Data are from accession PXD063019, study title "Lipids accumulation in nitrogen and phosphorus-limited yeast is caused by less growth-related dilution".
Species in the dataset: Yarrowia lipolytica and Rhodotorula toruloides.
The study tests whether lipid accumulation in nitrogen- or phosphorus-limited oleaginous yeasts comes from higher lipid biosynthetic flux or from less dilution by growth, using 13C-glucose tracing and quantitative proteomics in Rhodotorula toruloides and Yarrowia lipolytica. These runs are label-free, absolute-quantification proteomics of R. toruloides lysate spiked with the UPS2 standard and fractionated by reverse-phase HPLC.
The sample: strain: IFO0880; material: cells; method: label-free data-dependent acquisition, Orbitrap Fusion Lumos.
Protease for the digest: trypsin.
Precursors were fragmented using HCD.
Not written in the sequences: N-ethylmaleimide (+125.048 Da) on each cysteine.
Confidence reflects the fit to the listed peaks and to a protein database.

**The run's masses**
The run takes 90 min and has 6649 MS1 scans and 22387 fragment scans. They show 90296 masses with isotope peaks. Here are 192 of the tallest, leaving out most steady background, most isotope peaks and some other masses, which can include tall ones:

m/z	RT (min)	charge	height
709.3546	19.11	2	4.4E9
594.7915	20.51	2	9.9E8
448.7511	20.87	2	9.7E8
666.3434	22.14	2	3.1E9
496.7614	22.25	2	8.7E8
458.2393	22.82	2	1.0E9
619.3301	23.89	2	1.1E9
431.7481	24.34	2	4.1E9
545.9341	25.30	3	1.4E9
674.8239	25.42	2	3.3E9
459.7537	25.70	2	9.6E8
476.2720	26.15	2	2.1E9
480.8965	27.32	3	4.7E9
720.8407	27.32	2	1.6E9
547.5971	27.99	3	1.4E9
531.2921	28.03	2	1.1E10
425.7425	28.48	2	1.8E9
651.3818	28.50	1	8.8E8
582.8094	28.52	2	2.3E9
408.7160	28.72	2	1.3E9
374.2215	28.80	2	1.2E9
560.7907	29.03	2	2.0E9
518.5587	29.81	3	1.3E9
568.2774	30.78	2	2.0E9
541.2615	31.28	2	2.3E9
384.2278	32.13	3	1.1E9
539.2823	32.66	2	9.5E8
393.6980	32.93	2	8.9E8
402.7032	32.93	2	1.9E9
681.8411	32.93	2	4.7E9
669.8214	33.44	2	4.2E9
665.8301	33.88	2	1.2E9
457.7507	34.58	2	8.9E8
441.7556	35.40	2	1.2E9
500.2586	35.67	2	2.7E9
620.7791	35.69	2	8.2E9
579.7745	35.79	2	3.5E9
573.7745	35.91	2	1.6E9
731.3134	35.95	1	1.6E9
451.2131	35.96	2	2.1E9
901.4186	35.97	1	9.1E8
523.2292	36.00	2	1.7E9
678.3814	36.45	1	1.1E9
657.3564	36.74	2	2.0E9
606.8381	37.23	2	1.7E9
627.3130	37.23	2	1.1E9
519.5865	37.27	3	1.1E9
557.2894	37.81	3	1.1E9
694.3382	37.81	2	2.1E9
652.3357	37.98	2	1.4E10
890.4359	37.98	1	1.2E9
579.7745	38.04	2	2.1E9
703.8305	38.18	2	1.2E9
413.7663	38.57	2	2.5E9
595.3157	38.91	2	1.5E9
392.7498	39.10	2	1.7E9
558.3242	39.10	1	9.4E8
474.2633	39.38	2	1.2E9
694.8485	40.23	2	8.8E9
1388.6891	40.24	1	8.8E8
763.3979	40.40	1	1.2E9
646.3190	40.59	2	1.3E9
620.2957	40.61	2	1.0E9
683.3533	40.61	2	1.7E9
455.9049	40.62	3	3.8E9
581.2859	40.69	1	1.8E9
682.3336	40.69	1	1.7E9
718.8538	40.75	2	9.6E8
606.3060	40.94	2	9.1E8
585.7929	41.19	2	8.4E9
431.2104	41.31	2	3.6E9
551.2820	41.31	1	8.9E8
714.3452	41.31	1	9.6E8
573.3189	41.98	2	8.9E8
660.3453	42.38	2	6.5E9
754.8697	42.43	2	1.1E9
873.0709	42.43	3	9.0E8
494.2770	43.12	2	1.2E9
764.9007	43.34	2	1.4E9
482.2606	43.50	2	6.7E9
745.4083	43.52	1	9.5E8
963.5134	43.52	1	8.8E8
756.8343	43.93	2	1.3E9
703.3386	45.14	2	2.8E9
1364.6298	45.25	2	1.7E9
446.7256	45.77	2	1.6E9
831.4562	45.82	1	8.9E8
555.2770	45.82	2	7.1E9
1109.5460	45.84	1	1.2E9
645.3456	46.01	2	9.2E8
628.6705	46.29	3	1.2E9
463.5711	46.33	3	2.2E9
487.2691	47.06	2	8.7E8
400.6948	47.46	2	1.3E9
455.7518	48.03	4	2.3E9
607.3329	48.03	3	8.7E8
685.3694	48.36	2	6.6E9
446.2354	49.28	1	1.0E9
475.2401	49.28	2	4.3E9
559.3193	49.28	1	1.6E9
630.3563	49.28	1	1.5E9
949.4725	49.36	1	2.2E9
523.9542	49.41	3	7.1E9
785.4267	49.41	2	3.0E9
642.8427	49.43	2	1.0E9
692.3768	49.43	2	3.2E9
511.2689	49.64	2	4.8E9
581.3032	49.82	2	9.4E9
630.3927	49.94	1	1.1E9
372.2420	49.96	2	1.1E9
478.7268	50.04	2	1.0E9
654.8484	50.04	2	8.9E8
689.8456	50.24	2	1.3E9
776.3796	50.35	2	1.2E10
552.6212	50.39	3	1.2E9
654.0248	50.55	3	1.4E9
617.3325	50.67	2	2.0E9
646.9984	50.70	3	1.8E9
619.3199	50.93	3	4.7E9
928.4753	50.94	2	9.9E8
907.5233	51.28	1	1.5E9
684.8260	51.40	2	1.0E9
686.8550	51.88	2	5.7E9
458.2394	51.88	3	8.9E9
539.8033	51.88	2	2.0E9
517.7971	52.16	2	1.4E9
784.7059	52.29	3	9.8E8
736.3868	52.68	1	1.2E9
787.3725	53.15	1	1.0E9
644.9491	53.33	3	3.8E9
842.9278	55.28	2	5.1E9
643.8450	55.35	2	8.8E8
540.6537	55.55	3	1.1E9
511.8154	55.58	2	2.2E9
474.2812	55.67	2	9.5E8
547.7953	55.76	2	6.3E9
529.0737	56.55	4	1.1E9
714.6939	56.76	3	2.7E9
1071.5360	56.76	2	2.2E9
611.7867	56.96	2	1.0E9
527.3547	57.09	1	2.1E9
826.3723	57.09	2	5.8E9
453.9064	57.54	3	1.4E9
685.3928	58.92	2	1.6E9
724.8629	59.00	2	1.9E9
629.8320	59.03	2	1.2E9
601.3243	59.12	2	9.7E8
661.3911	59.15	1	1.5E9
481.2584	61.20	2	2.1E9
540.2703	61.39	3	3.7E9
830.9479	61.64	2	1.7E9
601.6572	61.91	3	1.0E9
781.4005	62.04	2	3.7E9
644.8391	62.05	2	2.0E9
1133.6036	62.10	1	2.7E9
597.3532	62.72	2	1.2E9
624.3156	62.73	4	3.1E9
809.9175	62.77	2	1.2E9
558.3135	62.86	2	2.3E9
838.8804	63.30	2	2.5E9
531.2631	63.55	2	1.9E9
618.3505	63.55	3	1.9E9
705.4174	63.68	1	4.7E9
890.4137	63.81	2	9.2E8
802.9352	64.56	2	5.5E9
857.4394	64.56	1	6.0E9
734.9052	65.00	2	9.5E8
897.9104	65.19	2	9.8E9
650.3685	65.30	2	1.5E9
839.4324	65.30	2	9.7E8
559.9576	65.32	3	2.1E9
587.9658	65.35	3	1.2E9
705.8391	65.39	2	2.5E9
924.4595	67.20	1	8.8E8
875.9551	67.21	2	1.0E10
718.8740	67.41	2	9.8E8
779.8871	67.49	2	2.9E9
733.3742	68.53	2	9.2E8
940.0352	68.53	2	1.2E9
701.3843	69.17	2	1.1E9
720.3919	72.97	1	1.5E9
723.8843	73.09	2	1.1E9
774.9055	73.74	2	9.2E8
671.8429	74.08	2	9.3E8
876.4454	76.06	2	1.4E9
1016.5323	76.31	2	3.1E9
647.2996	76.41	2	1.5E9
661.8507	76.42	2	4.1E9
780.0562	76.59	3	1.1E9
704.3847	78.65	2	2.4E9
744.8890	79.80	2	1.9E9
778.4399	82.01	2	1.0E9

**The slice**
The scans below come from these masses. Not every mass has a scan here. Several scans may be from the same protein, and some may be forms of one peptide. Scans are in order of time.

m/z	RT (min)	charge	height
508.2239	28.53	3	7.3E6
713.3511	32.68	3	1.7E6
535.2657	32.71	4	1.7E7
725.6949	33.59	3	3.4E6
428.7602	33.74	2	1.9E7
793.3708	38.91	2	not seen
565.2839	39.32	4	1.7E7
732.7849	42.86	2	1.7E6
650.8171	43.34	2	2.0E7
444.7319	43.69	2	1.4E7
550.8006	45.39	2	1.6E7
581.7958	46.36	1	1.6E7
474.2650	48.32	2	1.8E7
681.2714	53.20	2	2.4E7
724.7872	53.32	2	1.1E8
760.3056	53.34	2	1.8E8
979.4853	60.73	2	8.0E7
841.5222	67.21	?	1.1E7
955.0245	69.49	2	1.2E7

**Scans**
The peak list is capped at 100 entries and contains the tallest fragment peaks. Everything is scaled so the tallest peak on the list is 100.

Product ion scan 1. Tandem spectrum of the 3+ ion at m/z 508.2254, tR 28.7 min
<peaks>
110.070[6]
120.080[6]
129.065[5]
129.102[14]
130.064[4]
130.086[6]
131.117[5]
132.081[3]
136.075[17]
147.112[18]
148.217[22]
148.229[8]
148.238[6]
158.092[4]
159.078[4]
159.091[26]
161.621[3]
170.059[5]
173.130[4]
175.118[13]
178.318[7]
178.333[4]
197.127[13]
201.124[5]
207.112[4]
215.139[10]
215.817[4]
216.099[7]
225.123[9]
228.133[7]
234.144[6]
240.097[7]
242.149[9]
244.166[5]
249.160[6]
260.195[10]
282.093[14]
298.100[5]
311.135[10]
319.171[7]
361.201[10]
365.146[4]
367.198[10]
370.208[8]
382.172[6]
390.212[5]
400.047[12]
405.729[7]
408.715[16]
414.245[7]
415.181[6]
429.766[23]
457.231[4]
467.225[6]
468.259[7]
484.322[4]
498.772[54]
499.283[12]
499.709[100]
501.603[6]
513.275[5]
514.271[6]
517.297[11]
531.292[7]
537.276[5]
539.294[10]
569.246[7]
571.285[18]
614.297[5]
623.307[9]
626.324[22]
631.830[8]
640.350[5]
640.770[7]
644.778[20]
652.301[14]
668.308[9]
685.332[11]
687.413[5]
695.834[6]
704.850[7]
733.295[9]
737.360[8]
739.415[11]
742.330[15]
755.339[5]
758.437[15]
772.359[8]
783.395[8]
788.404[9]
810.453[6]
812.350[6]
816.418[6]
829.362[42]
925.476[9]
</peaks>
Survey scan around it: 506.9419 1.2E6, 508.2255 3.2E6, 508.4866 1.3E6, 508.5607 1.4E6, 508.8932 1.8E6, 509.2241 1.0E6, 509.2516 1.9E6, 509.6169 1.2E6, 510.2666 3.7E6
Fragment annotation: none
Peptide matches: not identified

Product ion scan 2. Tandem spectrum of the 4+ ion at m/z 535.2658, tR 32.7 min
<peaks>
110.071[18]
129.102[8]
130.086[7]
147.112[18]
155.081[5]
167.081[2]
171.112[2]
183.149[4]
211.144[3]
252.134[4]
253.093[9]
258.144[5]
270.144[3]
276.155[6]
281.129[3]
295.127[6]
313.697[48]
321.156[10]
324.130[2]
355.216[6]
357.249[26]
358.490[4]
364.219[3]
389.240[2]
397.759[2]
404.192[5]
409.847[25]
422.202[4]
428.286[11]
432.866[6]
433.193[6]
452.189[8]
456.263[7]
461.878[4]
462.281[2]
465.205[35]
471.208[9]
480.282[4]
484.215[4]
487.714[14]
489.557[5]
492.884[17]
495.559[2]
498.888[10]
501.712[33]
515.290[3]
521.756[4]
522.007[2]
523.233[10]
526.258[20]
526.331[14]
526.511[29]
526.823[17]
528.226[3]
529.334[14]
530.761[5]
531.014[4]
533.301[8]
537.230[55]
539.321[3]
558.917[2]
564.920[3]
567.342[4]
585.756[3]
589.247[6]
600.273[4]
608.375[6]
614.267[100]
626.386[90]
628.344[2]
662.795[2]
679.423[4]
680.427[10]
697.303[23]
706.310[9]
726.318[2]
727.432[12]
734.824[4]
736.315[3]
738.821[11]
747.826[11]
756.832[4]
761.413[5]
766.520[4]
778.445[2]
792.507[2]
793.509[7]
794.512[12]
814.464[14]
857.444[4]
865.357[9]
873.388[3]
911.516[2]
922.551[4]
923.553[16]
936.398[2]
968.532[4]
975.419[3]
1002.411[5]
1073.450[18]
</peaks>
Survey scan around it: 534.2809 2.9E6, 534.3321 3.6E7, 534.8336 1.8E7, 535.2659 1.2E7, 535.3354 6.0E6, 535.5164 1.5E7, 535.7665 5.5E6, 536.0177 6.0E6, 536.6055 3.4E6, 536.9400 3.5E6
Fragment annotation: immonium H at 110.071; y1-H2O at 129.102; y1-NH3 at 130.086; y1 at 147.112; internal-PG at 155.081; internal-PI-CO at 183.149; internal-PI at 211.144; internal-PGP at 252.134; b2 at 253.093; internal-PTA at 270.144; b5^2 at 295.127; y6^2 at 313.697; b3 at 324.130; y7-H2O^2 at 355.216; y3 at 357.249; b9^3 at 358.490; y7^2 at 364.219; b11^3 at 409.847; y4 at 428.286; b4 at 452.189; y9^2 at 456.263; b13^3 at 471.208; internal-PTAPI at 480.282; b8^2 at 501.712; b9-H2O^2 at 528.226; y5 at 529.334; p-H2O^4 at 530.761; p-NH3^4 at 531.014; y11^2 at 533.301; b9^2 at 537.230; b10^2 at 585.756; b5 at 589.247; y6-H2O at 608.375; b11^2 at 614.267; y6 at 626.386; y13-H2O^2 at 628.344; b12^2 at 662.795; b13-H2O^2 at 697.303; b13^2 at 706.310; y7 at 727.432; b6 at 736.315; b14-H2O^2 at 747.826; b14^2 at 756.832; y8 at 814.464; b7 at 865.357; y9 at 911.516; y10 at 968.532; b8 at 1002.411; b9 at 1073.450
Peptide matches:
#1 HDAQHFEHAPGPSTPTAPIK (confident, 99%)

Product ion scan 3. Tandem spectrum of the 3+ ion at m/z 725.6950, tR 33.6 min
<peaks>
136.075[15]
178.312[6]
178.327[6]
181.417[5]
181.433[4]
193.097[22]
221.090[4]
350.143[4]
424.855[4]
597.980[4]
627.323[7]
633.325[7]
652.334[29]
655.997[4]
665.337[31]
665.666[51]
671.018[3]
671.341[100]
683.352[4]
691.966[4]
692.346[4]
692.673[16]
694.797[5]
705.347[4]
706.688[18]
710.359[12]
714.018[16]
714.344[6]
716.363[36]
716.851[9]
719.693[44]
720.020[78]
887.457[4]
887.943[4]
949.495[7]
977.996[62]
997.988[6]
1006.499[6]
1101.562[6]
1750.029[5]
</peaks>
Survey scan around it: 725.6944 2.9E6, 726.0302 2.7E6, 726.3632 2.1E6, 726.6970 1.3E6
Fragment annotation: none
Peptide matches: no reliable match

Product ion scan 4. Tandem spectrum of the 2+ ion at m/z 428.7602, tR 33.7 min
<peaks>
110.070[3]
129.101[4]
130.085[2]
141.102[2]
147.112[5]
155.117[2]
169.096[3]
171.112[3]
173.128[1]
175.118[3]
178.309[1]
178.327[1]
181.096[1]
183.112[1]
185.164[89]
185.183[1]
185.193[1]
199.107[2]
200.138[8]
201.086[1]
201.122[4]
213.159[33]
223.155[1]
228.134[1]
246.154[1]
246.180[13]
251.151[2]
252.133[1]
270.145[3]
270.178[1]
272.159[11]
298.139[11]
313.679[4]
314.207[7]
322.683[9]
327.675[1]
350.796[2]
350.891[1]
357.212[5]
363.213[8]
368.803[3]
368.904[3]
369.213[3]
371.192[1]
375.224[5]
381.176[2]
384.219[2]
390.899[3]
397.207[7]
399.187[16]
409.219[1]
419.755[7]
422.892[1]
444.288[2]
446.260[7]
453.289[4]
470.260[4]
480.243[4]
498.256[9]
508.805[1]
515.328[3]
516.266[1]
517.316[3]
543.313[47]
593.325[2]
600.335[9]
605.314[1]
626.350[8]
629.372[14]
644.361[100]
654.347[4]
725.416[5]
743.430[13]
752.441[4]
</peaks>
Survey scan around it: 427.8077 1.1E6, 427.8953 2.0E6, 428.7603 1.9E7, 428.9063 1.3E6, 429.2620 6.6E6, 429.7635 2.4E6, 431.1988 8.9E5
Fragment annotation: y1-H2O at 129.101; y1-NH3 at 130.085; internal-PA-CO at 141.102; y1 at 147.112; internal-PA at 169.096; internal-TP-CO at 171.112; internal-VT-CO at 173.128; internal-TP-H2O at 181.096; internal-VT-H2O at 183.112; a2 at 185.164; internal-TP at 199.107; internal-AE at 201.086; internal-VT at 201.122; b2 at 213.159; y2 at 246.180; internal-TPA-H2O at 252.133; internal-TPA at 270.145; y5^2 at 272.159; internal-PAE at 298.139; y6-H2O^2 at 313.679; b3 at 314.207; y6^2 at 322.683; y3-H2O at 357.212; y7-H2O^2 at 363.213; internal-VTPA at 369.213; y3 at 375.224; internal-PAEV at 397.207; internal-TPAE at 399.187; p-H2O^2 at 419.755; y4 at 446.260; y5 at 543.313; b6-H2O at 593.325; y6-H2O at 626.350; y6 at 644.361; y7-H2O at 725.416; y7 at 743.430
Peptide matches:
#1 LVTPAEVK (confident, 99%)

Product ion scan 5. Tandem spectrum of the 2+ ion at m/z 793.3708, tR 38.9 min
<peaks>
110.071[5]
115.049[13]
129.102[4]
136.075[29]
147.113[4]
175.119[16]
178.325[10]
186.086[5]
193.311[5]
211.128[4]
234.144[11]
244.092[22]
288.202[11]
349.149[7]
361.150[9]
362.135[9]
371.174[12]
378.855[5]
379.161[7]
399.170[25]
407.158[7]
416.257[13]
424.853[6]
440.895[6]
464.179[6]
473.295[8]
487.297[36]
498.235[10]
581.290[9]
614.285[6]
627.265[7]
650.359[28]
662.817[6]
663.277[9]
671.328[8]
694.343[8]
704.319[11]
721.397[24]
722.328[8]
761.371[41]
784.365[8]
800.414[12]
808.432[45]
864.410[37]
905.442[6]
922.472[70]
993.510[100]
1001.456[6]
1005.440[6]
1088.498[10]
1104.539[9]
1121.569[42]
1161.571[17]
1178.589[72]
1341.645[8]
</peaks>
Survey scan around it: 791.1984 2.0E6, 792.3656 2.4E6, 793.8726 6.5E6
Fragment annotation: b2 at 115.049; immonium Y at 136.075; y1 at 175.119; internal-GQ at 186.086; b3 at 244.092; y2 at 288.202; internal-YGQ at 349.149; a4 at 379.161; b4 at 407.158; y3 at 416.257; b5 at 464.179; y4 at 487.297; y11-NH3^2 at 581.290; y5 at 650.359; y12-NH3^2 at 662.817; b7 at 663.277; y12^2 at 671.328; y6 at 721.397; p-NH3^2 at 784.365; y7 at 808.432; y8-NH3 at 905.442; y8 at 922.472; y9 at 993.510; y10-NH3 at 1104.539; y10 at 1121.569; y11-NH3 at 1161.571; y11 at 1178.589; y12 at 1341.645
Peptide matches:
#1 GGEYGQANSAYAQLR with an M+1 precursor (confident, 99%)

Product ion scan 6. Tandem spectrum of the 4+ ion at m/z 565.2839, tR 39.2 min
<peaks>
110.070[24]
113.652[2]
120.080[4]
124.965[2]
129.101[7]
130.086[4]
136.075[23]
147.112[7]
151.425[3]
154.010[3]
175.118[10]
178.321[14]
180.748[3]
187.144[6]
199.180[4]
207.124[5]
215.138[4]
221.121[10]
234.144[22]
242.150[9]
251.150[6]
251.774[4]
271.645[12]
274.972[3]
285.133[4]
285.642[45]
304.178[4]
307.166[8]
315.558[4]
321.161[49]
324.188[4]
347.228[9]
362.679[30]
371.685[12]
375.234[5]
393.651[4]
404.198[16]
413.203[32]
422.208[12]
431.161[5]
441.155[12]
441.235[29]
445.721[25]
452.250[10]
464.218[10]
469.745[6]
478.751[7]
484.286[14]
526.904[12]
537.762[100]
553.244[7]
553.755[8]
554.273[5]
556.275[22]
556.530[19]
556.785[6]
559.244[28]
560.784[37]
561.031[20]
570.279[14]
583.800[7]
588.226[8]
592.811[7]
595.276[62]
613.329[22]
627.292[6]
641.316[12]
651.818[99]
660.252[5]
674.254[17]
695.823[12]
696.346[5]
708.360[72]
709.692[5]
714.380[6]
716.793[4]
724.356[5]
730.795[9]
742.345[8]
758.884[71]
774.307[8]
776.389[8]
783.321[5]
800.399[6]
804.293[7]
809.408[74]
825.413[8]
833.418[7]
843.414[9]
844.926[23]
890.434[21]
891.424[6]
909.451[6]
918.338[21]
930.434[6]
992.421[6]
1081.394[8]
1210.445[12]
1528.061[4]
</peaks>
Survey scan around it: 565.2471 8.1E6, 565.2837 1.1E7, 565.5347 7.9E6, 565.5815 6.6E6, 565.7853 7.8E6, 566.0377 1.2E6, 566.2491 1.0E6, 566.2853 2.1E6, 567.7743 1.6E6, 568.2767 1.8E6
Fragment annotation: immonium H at 110.070; immonium F at 120.080; y1 at 175.118; internal-TL-CO at 187.144; internal-TL at 215.138; b3^2 at 221.121; internal-FH at 285.133; b4^2 at 285.642; b2 at 304.178; b5^2 at 321.161; b6-H2O^2 at 362.679; b6^2 at 371.685; b7-H2O^2 at 413.203; b7^2 at 422.208; b3 at 441.235; b8-H2O^2 at 469.745; b8^2 at 478.751; y8^2 at 537.762; p-H2O^4 at 560.784; p-NH3^4 at 561.031; b4 at 570.279; b10-H2O^2 at 583.800; b10^2 at 592.811; y9^2 at 595.276; b5 at 641.316; y10^2 at 651.818; y11^2 at 708.360; b6-H2O at 724.356; y12^2 at 758.884; y13-H2O^2 at 800.399; y13^2 at 809.408; b7 at 843.414; y14^2 at 844.926; y15^2 at 909.451
Peptide matches:
#1 RFHEATTLIDNREEEIER (confident, 99%)
Probably mixed in: DGMHFSEGGYEHISK (3+), giving y1 at 147.112; y2 at 234.144; y3 at 347.228; b4 at 441.155; y4 at 484.286; b5 at 588.226; y5 at 613.329; y6 at 776.389; b7 at 804.293; y7 at 833.418; y8 at 890.434; b9 at 918.338; b11 at 1210.445

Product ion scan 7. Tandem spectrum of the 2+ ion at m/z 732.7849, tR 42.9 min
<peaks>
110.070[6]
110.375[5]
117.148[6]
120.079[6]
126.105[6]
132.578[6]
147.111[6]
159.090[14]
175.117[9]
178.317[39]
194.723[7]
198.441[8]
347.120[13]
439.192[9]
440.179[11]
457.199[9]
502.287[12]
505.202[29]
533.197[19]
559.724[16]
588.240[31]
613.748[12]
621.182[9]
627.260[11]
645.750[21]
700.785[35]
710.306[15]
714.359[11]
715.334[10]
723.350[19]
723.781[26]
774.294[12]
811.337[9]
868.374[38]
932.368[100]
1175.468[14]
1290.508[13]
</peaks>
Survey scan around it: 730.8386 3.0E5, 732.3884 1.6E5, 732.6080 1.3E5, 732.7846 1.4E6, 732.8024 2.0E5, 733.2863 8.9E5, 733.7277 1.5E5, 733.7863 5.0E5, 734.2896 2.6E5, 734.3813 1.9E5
Fragment annotation: immonium H at 110.070; immonium W at 159.090; y1 at 175.117; b4 at 347.120; a5 at 505.202; b5 at 533.197; y8^2 at 559.724; y9^2 at 588.240; y10-CH4SO^2 at 613.748; y4 at 627.260; y10^2 at 645.750; p-CH4SO^2 at 700.785; y5-CH4SO at 710.306; p-H2O^2 at 723.781; y5 at 774.294; y7-CH4SO at 868.374; y7 at 932.368; y9 at 1175.468; y10 at 1290.508
Peptide matches:
#1 SSDGWGTM(ox)CSHR (fairly confident, 95%)

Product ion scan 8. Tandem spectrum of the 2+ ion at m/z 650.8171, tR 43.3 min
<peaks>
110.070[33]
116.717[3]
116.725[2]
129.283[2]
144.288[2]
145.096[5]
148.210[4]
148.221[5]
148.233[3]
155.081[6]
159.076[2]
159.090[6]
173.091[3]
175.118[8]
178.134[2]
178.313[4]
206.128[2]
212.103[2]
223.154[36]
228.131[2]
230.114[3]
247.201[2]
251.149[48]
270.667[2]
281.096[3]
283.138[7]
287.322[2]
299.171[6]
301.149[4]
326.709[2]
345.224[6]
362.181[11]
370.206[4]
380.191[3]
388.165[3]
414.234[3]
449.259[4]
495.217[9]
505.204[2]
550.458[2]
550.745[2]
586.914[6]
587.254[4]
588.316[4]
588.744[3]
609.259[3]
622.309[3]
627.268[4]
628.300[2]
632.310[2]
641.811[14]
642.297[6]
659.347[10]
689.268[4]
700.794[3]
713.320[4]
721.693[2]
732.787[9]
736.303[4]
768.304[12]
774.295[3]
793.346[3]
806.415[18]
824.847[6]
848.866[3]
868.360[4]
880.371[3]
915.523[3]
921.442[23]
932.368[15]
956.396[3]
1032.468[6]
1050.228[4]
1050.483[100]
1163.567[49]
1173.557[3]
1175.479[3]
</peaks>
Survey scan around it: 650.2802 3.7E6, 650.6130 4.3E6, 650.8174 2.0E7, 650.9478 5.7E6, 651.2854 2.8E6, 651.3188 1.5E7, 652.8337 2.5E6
Fragment annotation: immonium H at 110.070; y1 at 175.118; a2 at 223.154; b2 at 251.149; y3 at 345.224; b3-H2O at 362.181; b3 at 380.191; b4 at 495.217; y5 at 588.316; p-H2O^2 at 641.811; b5 at 642.297; y6 at 659.347; b6 at 713.320; y7 at 806.415; y8 at 921.442; b8 at 956.396; y9-H2O at 1032.468; y9 at 1050.483; y10 at 1163.567
Peptide matches:
#1 HLEDFANEGLR (confident, 99%)
Probably mixed in: ATQLASSDGWGTM(ox)CSHR (3+), giving b2 at 173.091; b3 at 301.149; b4 at 414.234; y4 at 627.268; y5 at 774.295; y7 at 932.368

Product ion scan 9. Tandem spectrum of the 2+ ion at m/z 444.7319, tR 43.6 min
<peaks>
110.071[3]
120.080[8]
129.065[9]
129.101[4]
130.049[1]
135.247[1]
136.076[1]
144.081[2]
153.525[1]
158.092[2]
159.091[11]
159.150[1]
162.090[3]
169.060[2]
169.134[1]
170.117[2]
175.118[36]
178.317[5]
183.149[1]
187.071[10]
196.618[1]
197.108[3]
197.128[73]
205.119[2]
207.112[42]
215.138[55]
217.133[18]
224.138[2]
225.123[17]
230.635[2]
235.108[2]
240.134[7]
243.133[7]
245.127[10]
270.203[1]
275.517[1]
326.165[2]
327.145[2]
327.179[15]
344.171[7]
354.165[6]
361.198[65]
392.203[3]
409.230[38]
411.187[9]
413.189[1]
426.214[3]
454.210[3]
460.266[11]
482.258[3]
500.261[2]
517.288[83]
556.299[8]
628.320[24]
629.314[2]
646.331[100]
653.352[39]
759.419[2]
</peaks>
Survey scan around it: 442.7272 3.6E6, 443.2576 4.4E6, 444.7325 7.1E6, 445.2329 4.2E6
Fragment annotation: y1-NH3 at 158.092; immonium W at 159.091; internal-EG-H2O at 169.060; y1 at 175.118; internal-EG at 187.071; a2 at 215.138; b2-H2O at 225.123; b2 at 243.133; y2-NH3 at 344.171; b3-H2O at 354.165; y2 at 361.198; b4-H2O at 411.187; y3 at 460.266; y4-NH3 at 500.261; y4 at 517.288; y5-H2O at 628.320; y5 at 646.331; y6 at 759.419
Peptide matches:
#1 EIEGVWR (confident, 99%)

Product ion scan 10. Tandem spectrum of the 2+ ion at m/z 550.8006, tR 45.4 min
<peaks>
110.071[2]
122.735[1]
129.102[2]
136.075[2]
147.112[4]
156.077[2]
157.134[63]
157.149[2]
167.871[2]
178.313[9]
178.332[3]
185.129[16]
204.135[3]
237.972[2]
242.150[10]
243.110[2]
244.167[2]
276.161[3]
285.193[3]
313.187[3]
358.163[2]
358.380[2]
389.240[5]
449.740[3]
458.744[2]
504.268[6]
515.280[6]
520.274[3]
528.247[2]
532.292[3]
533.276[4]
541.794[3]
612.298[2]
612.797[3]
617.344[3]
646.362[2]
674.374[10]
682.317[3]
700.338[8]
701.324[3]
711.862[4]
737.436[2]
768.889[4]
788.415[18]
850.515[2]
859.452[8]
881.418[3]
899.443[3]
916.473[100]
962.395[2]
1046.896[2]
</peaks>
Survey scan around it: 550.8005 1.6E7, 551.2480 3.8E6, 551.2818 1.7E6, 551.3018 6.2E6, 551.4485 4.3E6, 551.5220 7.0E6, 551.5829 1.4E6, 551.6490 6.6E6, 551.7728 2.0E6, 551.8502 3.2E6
Fragment annotation: y1-H2O at 129.102; y1 at 147.112; a2 at 157.134; b2 at 185.129; y2 at 244.167; a3 at 285.193; b3 at 313.187; y9-H2O^2 at 449.740; y9^2 at 458.744; p-H2O^2 at 541.794; y8 at 788.415; y9-NH3 at 899.443; y9 at 916.473
Peptide matches:
#1 IAQSLAADSPK (doubtful, 35%)

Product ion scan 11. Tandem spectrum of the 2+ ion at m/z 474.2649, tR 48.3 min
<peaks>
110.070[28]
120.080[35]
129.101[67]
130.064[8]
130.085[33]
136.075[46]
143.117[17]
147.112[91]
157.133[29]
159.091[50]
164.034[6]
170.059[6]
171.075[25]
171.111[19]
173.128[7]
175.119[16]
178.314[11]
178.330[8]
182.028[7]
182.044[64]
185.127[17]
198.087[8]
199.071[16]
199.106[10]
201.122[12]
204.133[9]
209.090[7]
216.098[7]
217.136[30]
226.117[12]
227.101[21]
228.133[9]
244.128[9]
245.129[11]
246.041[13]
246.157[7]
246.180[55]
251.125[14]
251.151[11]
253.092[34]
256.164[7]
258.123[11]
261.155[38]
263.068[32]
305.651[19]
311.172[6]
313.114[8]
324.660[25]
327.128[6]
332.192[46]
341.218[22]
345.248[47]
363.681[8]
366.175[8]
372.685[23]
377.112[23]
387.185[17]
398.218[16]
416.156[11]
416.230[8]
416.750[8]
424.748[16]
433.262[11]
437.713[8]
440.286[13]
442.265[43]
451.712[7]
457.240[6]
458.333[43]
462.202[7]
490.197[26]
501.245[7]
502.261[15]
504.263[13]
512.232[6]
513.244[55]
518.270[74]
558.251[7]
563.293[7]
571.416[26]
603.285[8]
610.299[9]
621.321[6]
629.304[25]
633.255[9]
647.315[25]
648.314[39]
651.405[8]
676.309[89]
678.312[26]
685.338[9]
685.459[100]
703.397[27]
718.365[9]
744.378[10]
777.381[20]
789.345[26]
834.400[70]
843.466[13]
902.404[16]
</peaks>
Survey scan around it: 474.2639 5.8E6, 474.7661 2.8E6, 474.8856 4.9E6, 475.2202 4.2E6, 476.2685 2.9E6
Fragment annotation: y1-H2O at 129.101; y1-NH3 at 130.085; y1 at 147.112; b2-CH4SO at 199.071; y2 at 246.180; b2 at 263.068; b3-CH4SO at 313.114; internal-NLI at 341.218; y3 at 345.248; b3 at 377.112; y7^2 at 416.750; internal-NLIV at 440.286; p-CH4SO^2 at 442.265; y4 at 458.333; a4 at 462.202; b4 at 490.197; y5 at 571.416; b5 at 603.285; y6 at 685.459
Peptide matches:
#1 DM(ox)NLIVVK (confident, 99%)
Probably mixed in: FLHDYPEWANK (3+), giving y2 at 261.155; y3 at 332.192; b3 at 398.218; b4 at 513.244; y4 at 518.270; y5 at 647.315; b5 at 676.309; b7 at 902.404

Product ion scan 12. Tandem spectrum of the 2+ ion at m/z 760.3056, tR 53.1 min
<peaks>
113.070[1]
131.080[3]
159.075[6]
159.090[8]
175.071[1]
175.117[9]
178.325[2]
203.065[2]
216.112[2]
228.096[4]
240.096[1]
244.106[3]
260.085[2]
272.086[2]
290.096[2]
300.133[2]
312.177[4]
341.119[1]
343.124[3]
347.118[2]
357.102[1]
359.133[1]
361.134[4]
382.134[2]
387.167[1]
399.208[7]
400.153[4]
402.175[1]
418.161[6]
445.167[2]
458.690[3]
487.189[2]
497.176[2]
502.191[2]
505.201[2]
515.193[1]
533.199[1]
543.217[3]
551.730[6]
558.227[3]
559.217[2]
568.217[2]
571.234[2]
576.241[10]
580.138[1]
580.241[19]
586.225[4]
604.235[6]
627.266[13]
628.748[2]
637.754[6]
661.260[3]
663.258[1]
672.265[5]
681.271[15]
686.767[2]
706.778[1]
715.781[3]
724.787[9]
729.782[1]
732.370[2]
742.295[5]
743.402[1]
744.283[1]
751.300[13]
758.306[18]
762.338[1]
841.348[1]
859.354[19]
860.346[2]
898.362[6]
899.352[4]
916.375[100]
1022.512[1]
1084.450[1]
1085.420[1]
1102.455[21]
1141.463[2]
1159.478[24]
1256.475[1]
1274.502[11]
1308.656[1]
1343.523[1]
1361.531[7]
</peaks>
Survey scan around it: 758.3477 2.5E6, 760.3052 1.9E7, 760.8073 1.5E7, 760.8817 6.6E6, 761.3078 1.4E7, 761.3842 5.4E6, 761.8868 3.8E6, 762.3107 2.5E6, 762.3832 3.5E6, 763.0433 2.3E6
Fragment annotation: a2 at 131.080; b2 at 159.075; immonium W at 159.090; internal-SS at 175.071; y1 at 175.117; internal-SD at 203.065; internal-GW-CO at 216.112; b3-H2O at 228.096; internal-GW at 244.106; internal-SDG at 260.085; internal-SSD-H2O at 272.086; internal-SSD at 290.096; y2 at 312.177; b4-H2O at 343.124; internal-SSDG at 347.118; internal-DGW at 359.133; b4 at 361.134; y3 at 399.208; internal-GWGT at 402.175; y7^2 at 458.690; y8-NH3^2 at 543.217; y8^2 at 551.730; y9-H2O^2 at 571.234; a6 at 576.241; y9^2 at 580.241; b6-H2O at 586.225; b6 at 604.235; y4 at 627.266; y10-H2O^2 at 628.748; y10^2 at 637.754; b7 at 661.260; y11-H2O^2 at 672.265; y11^2 at 681.271; y12-H2O^2 at 715.781; y12^2 at 724.787; p-H2O^2 at 751.300; y5 at 758.306; y6-H2O at 841.348; y6 at 859.354; y7-H2O at 898.362; y7-NH3 at 899.352; y7 at 916.375; y8-H2O at 1084.450; y8-NH3 at 1085.420; y8 at 1102.455; y9-H2O at 1141.463; y9 at 1159.478; y10 at 1274.502; y11-H2O at 1343.523; y11 at 1361.531
Peptide matches:
#1 ASSDGWGTMCSHR (confident, 99%)

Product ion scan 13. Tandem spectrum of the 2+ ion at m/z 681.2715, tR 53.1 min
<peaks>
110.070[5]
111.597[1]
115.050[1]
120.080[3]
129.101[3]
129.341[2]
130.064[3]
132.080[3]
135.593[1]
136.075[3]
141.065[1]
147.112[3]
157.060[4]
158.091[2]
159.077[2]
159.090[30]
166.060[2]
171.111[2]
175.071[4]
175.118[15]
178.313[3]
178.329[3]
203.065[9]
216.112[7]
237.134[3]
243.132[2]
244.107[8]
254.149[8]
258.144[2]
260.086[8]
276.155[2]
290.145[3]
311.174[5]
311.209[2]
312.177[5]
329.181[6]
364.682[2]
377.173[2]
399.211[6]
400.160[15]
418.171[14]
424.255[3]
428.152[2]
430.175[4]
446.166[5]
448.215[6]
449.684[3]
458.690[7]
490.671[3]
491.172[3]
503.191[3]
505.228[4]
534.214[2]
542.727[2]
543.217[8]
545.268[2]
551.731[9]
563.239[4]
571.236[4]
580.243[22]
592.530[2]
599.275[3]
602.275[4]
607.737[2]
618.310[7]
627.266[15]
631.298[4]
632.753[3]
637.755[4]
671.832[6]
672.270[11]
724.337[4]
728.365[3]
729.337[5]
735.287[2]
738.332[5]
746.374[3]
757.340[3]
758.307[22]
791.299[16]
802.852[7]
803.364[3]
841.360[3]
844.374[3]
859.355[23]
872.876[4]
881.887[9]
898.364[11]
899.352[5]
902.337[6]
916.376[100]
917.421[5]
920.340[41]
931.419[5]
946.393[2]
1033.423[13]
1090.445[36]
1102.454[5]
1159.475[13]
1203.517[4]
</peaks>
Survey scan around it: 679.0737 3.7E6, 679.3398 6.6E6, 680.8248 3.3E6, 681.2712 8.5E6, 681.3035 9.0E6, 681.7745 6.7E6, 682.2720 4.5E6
Against scan 12, the neutral mass is about 158.07 Da lighter. Shared peaks include scan 12's y6, y7, y7^2, y8, y8^2, y9, y9^2 and y10^2. Shifted by that mass: scan 12's b4 to 203.065 (b2 here), b6 to 446.166 (b4 here), b7 to 503.191 (b5 here).
Fragment annotation: immonium H at 110.070; internal-GT-H2O at 141.065; y1-NH3 at 158.091; internal-GT at 159.077; immonium W at 159.090; a2 at 175.071; y1 at 175.118; b2 at 203.065; internal-GW-CO at 216.112; internal-GW at 244.107; b3 at 260.086; y2 at 312.177; y3 at 399.211; a4 at 418.171; b4-H2O at 428.152; y6^2 at 430.175; b4 at 446.166; y7-H2O^2 at 449.684; y7^2 at 458.690; b5 at 503.191; y8-H2O^2 at 542.727; y8-NH3^2 at 543.217; y8^2 at 551.731; y9-H2O^2 at 571.236; y9^2 at 580.243; y4 at 627.266; y10^2 at 637.755; p-H2O^2 at 672.270; y5 at 758.307; y6 at 859.355; y7-H2O at 898.364; y7-NH3 at 899.352; y7 at 916.376; y8 at 1102.454; y9 at 1159.475
Peptide matches:
#1 SDGWGTMCSHR (confident, 99%)

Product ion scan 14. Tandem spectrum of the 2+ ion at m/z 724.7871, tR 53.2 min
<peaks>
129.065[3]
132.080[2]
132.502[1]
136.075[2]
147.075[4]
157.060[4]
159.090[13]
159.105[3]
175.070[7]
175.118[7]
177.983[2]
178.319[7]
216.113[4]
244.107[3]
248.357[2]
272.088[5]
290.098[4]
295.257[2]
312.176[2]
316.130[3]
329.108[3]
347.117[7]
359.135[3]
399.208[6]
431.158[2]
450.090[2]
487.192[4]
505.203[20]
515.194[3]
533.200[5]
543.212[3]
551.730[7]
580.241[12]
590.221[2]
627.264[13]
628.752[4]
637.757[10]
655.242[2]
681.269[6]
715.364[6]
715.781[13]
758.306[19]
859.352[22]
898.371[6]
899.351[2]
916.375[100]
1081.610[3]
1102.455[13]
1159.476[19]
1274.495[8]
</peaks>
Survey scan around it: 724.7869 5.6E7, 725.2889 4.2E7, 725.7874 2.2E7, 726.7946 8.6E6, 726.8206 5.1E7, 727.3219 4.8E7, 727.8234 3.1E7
Relative to scan 7, the neutral mass is about 16.00 Da lighter. Recurring here: that scan's b4, b5, y1 and y4. Shifted by that mass, divided by the ion's charge: that scan's y5 to 758.306, y7 to 916.375, y8^2 to 551.730, y9 to 1159.476, y9^2 to 580.241.
Fragment annotation: a2 at 147.075; b2-H2O at 157.060; immonium W at 159.090; b2 at 175.070; y1 at 175.118; internal-GW-CO at 216.113; internal-GW at 244.107; b3-H2O at 272.088; b3 at 290.098; y2 at 312.176; b4-H2O at 329.108; b4 at 347.117; internal-DGW at 359.135; y3 at 399.208; a5 at 505.203; b5-H2O at 515.194; b5 at 533.200; y8-NH3^2 at 543.212; y8^2 at 551.730; y9^2 at 580.241; b6 at 590.221; y4 at 627.264; y10-H2O^2 at 628.752; y10^2 at 637.757; y11^2 at 681.269; p-H2O^2 at 715.781; y5 at 758.306; y6 at 859.352; y7-H2O at 898.371; y7-NH3 at 899.351; y7 at 916.375; y8 at 1102.455; y9 at 1159.476; y10 at 1274.495
Peptide matches:
#1 SSDGWGTMCSHR (confident, 99%)

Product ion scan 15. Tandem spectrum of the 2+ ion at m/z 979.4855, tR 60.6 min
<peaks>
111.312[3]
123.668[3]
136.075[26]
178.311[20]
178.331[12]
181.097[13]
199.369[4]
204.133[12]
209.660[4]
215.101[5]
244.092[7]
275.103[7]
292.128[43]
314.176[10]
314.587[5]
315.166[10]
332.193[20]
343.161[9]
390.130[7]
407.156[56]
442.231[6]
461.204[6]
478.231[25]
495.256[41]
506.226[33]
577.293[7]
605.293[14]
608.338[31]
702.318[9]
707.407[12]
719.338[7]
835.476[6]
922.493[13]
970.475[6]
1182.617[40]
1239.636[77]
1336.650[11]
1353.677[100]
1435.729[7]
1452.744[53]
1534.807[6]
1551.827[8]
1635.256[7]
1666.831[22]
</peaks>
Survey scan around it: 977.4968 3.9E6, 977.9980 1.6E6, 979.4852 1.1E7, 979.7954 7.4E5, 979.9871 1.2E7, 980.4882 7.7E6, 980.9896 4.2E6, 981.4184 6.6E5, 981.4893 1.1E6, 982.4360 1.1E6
Fragment annotation: immonium Y at 136.075; y2 at 204.133; internal-DV at 215.101; internal-QD at 244.092; b2-NH3 at 275.103; b2 at 292.128; y3-NH3 at 315.166; y3 at 332.193; internal-QDV at 343.161; b3-NH3 at 390.130; b3 at 407.156; internal-QDVV at 442.231; y4-NH3 at 478.231; y4 at 495.256; b4 at 506.226; a5 at 577.293; b5 at 605.293; y5 at 608.338; b6-NH3 at 702.318; y6 at 707.407; b6 at 719.338; y7 at 835.476; y8 at 922.493; p-H2O^2 at 970.475; y10 at 1182.617; y11 at 1239.636; y12-NH3 at 1336.650; y12 at 1353.677; y13-NH3 at 1435.729; y13 at 1452.744; y14-NH3 at 1534.807; y14 at 1551.827; y15 at 1666.831
Peptide matches:
#1 YQDVVNGPYSQVLYQGK (confident, 99%)

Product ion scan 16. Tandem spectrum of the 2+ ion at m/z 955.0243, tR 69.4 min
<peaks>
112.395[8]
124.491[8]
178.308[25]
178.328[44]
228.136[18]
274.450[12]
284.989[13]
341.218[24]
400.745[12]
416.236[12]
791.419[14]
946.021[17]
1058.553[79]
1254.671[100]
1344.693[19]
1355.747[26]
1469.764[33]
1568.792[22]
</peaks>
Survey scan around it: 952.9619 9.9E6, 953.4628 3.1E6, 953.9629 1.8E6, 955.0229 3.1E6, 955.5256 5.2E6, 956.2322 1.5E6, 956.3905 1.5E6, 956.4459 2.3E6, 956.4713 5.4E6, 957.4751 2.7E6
Fragment annotation: b2 at 228.136; b3 at 341.218; p-H2O^2 at 946.021; y10 at 1058.553; y12 at 1254.671; y14 at 1469.764
Peptide matches:
#1 QVLVNTPVPPEAFTTAPK (fairly confident, 90%)

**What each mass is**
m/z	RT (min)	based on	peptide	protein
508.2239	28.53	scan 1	unknown	-
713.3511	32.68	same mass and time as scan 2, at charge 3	HDAQHFEHAPGPSTPTAPIK	ubiquitinyl hydrolase 1 (A0A0K3C9Q1)
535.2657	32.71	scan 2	HDAQHFEHAPGPSTPTAPIK	ubiquitinyl hydrolase 1 (A0A0K3C9Q1)
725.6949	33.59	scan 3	unknown	-
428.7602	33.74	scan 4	LVTPAEVK	ubiquitinyl hydrolase 1 (A0A0K3C9Q1)
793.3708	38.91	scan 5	GGEYGQANSAYAQLR with an M+1 precursor	Phospholipid-transporting ATPase (A0A2T0A784)
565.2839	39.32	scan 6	RFHEATTLIDNREEEIER	Phospholipid-transporting ATPase (A0A2T0A784)
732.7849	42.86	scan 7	SSDGWGTM(ox)CSHR	phosphopyruvate hydratase (A0A2T0AIZ8)
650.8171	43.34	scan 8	HLEDFANEGLR	Phospholipid-transporting ATPase (A0A2T0A784)
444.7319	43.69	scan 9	EIEGVWR	ubiquitinyl hydrolase 1 (A0A0K3C9Q1)
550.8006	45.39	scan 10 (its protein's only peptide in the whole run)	IAQSLAADSPK (only a guess)	Proteophosphoglycan ppg4 (A0A511KR07), if the peptide is right (rests on one peptide)
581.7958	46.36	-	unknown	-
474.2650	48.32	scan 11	DM(ox)NLIVVK	Phospholipid-transporting ATPase (A0A2T0A784)
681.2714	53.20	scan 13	SDGWGTMCSHR	phosphopyruvate hydratase (A0A2T0AIZ8)
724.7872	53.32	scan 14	SSDGWGTMCSHR	phosphopyruvate hydratase (A0A2T0AIZ8)
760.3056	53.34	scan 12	ASSDGWGTMCSHR	phosphopyruvate hydratase (A0A2T0AIZ8)
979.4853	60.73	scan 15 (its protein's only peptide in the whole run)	YQDVVNGPYSQVLYQGK	Glutathione S-transferase (A0A2T0AH77) (rests on one peptide)
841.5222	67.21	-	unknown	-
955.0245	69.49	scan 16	QVLVNTPVPPEAFTTAPK	Phospholipid-transporting ATPase (A0A2T0A784)

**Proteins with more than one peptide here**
- Scans 2, 4 and 9: 3 peptides of ubiquitinyl hydrolase 1 (FGENESH: predicted gene_2.633, A0A0K3C9Q1). These scans cover residues 228-247, 964-971 and 1443-1449 of its 1536 residues.
- Scans 5, 6, 8, 11 and 16: 5 peptides of Phospholipid-transporting ATPase (AAT19DRAFT_15426, A0A2T0A784). These scans cover residues 42-59, 896-906, 926-943 and 1006-1028 of its 1638 residues.
- Scans 7, 12, 13 and 14: 3 peptides of phosphopyruvate hydratase (AAT19DRAFT_9037, A0A2T0AIZ8). These scans cover residues 389-401 of its 473 residues.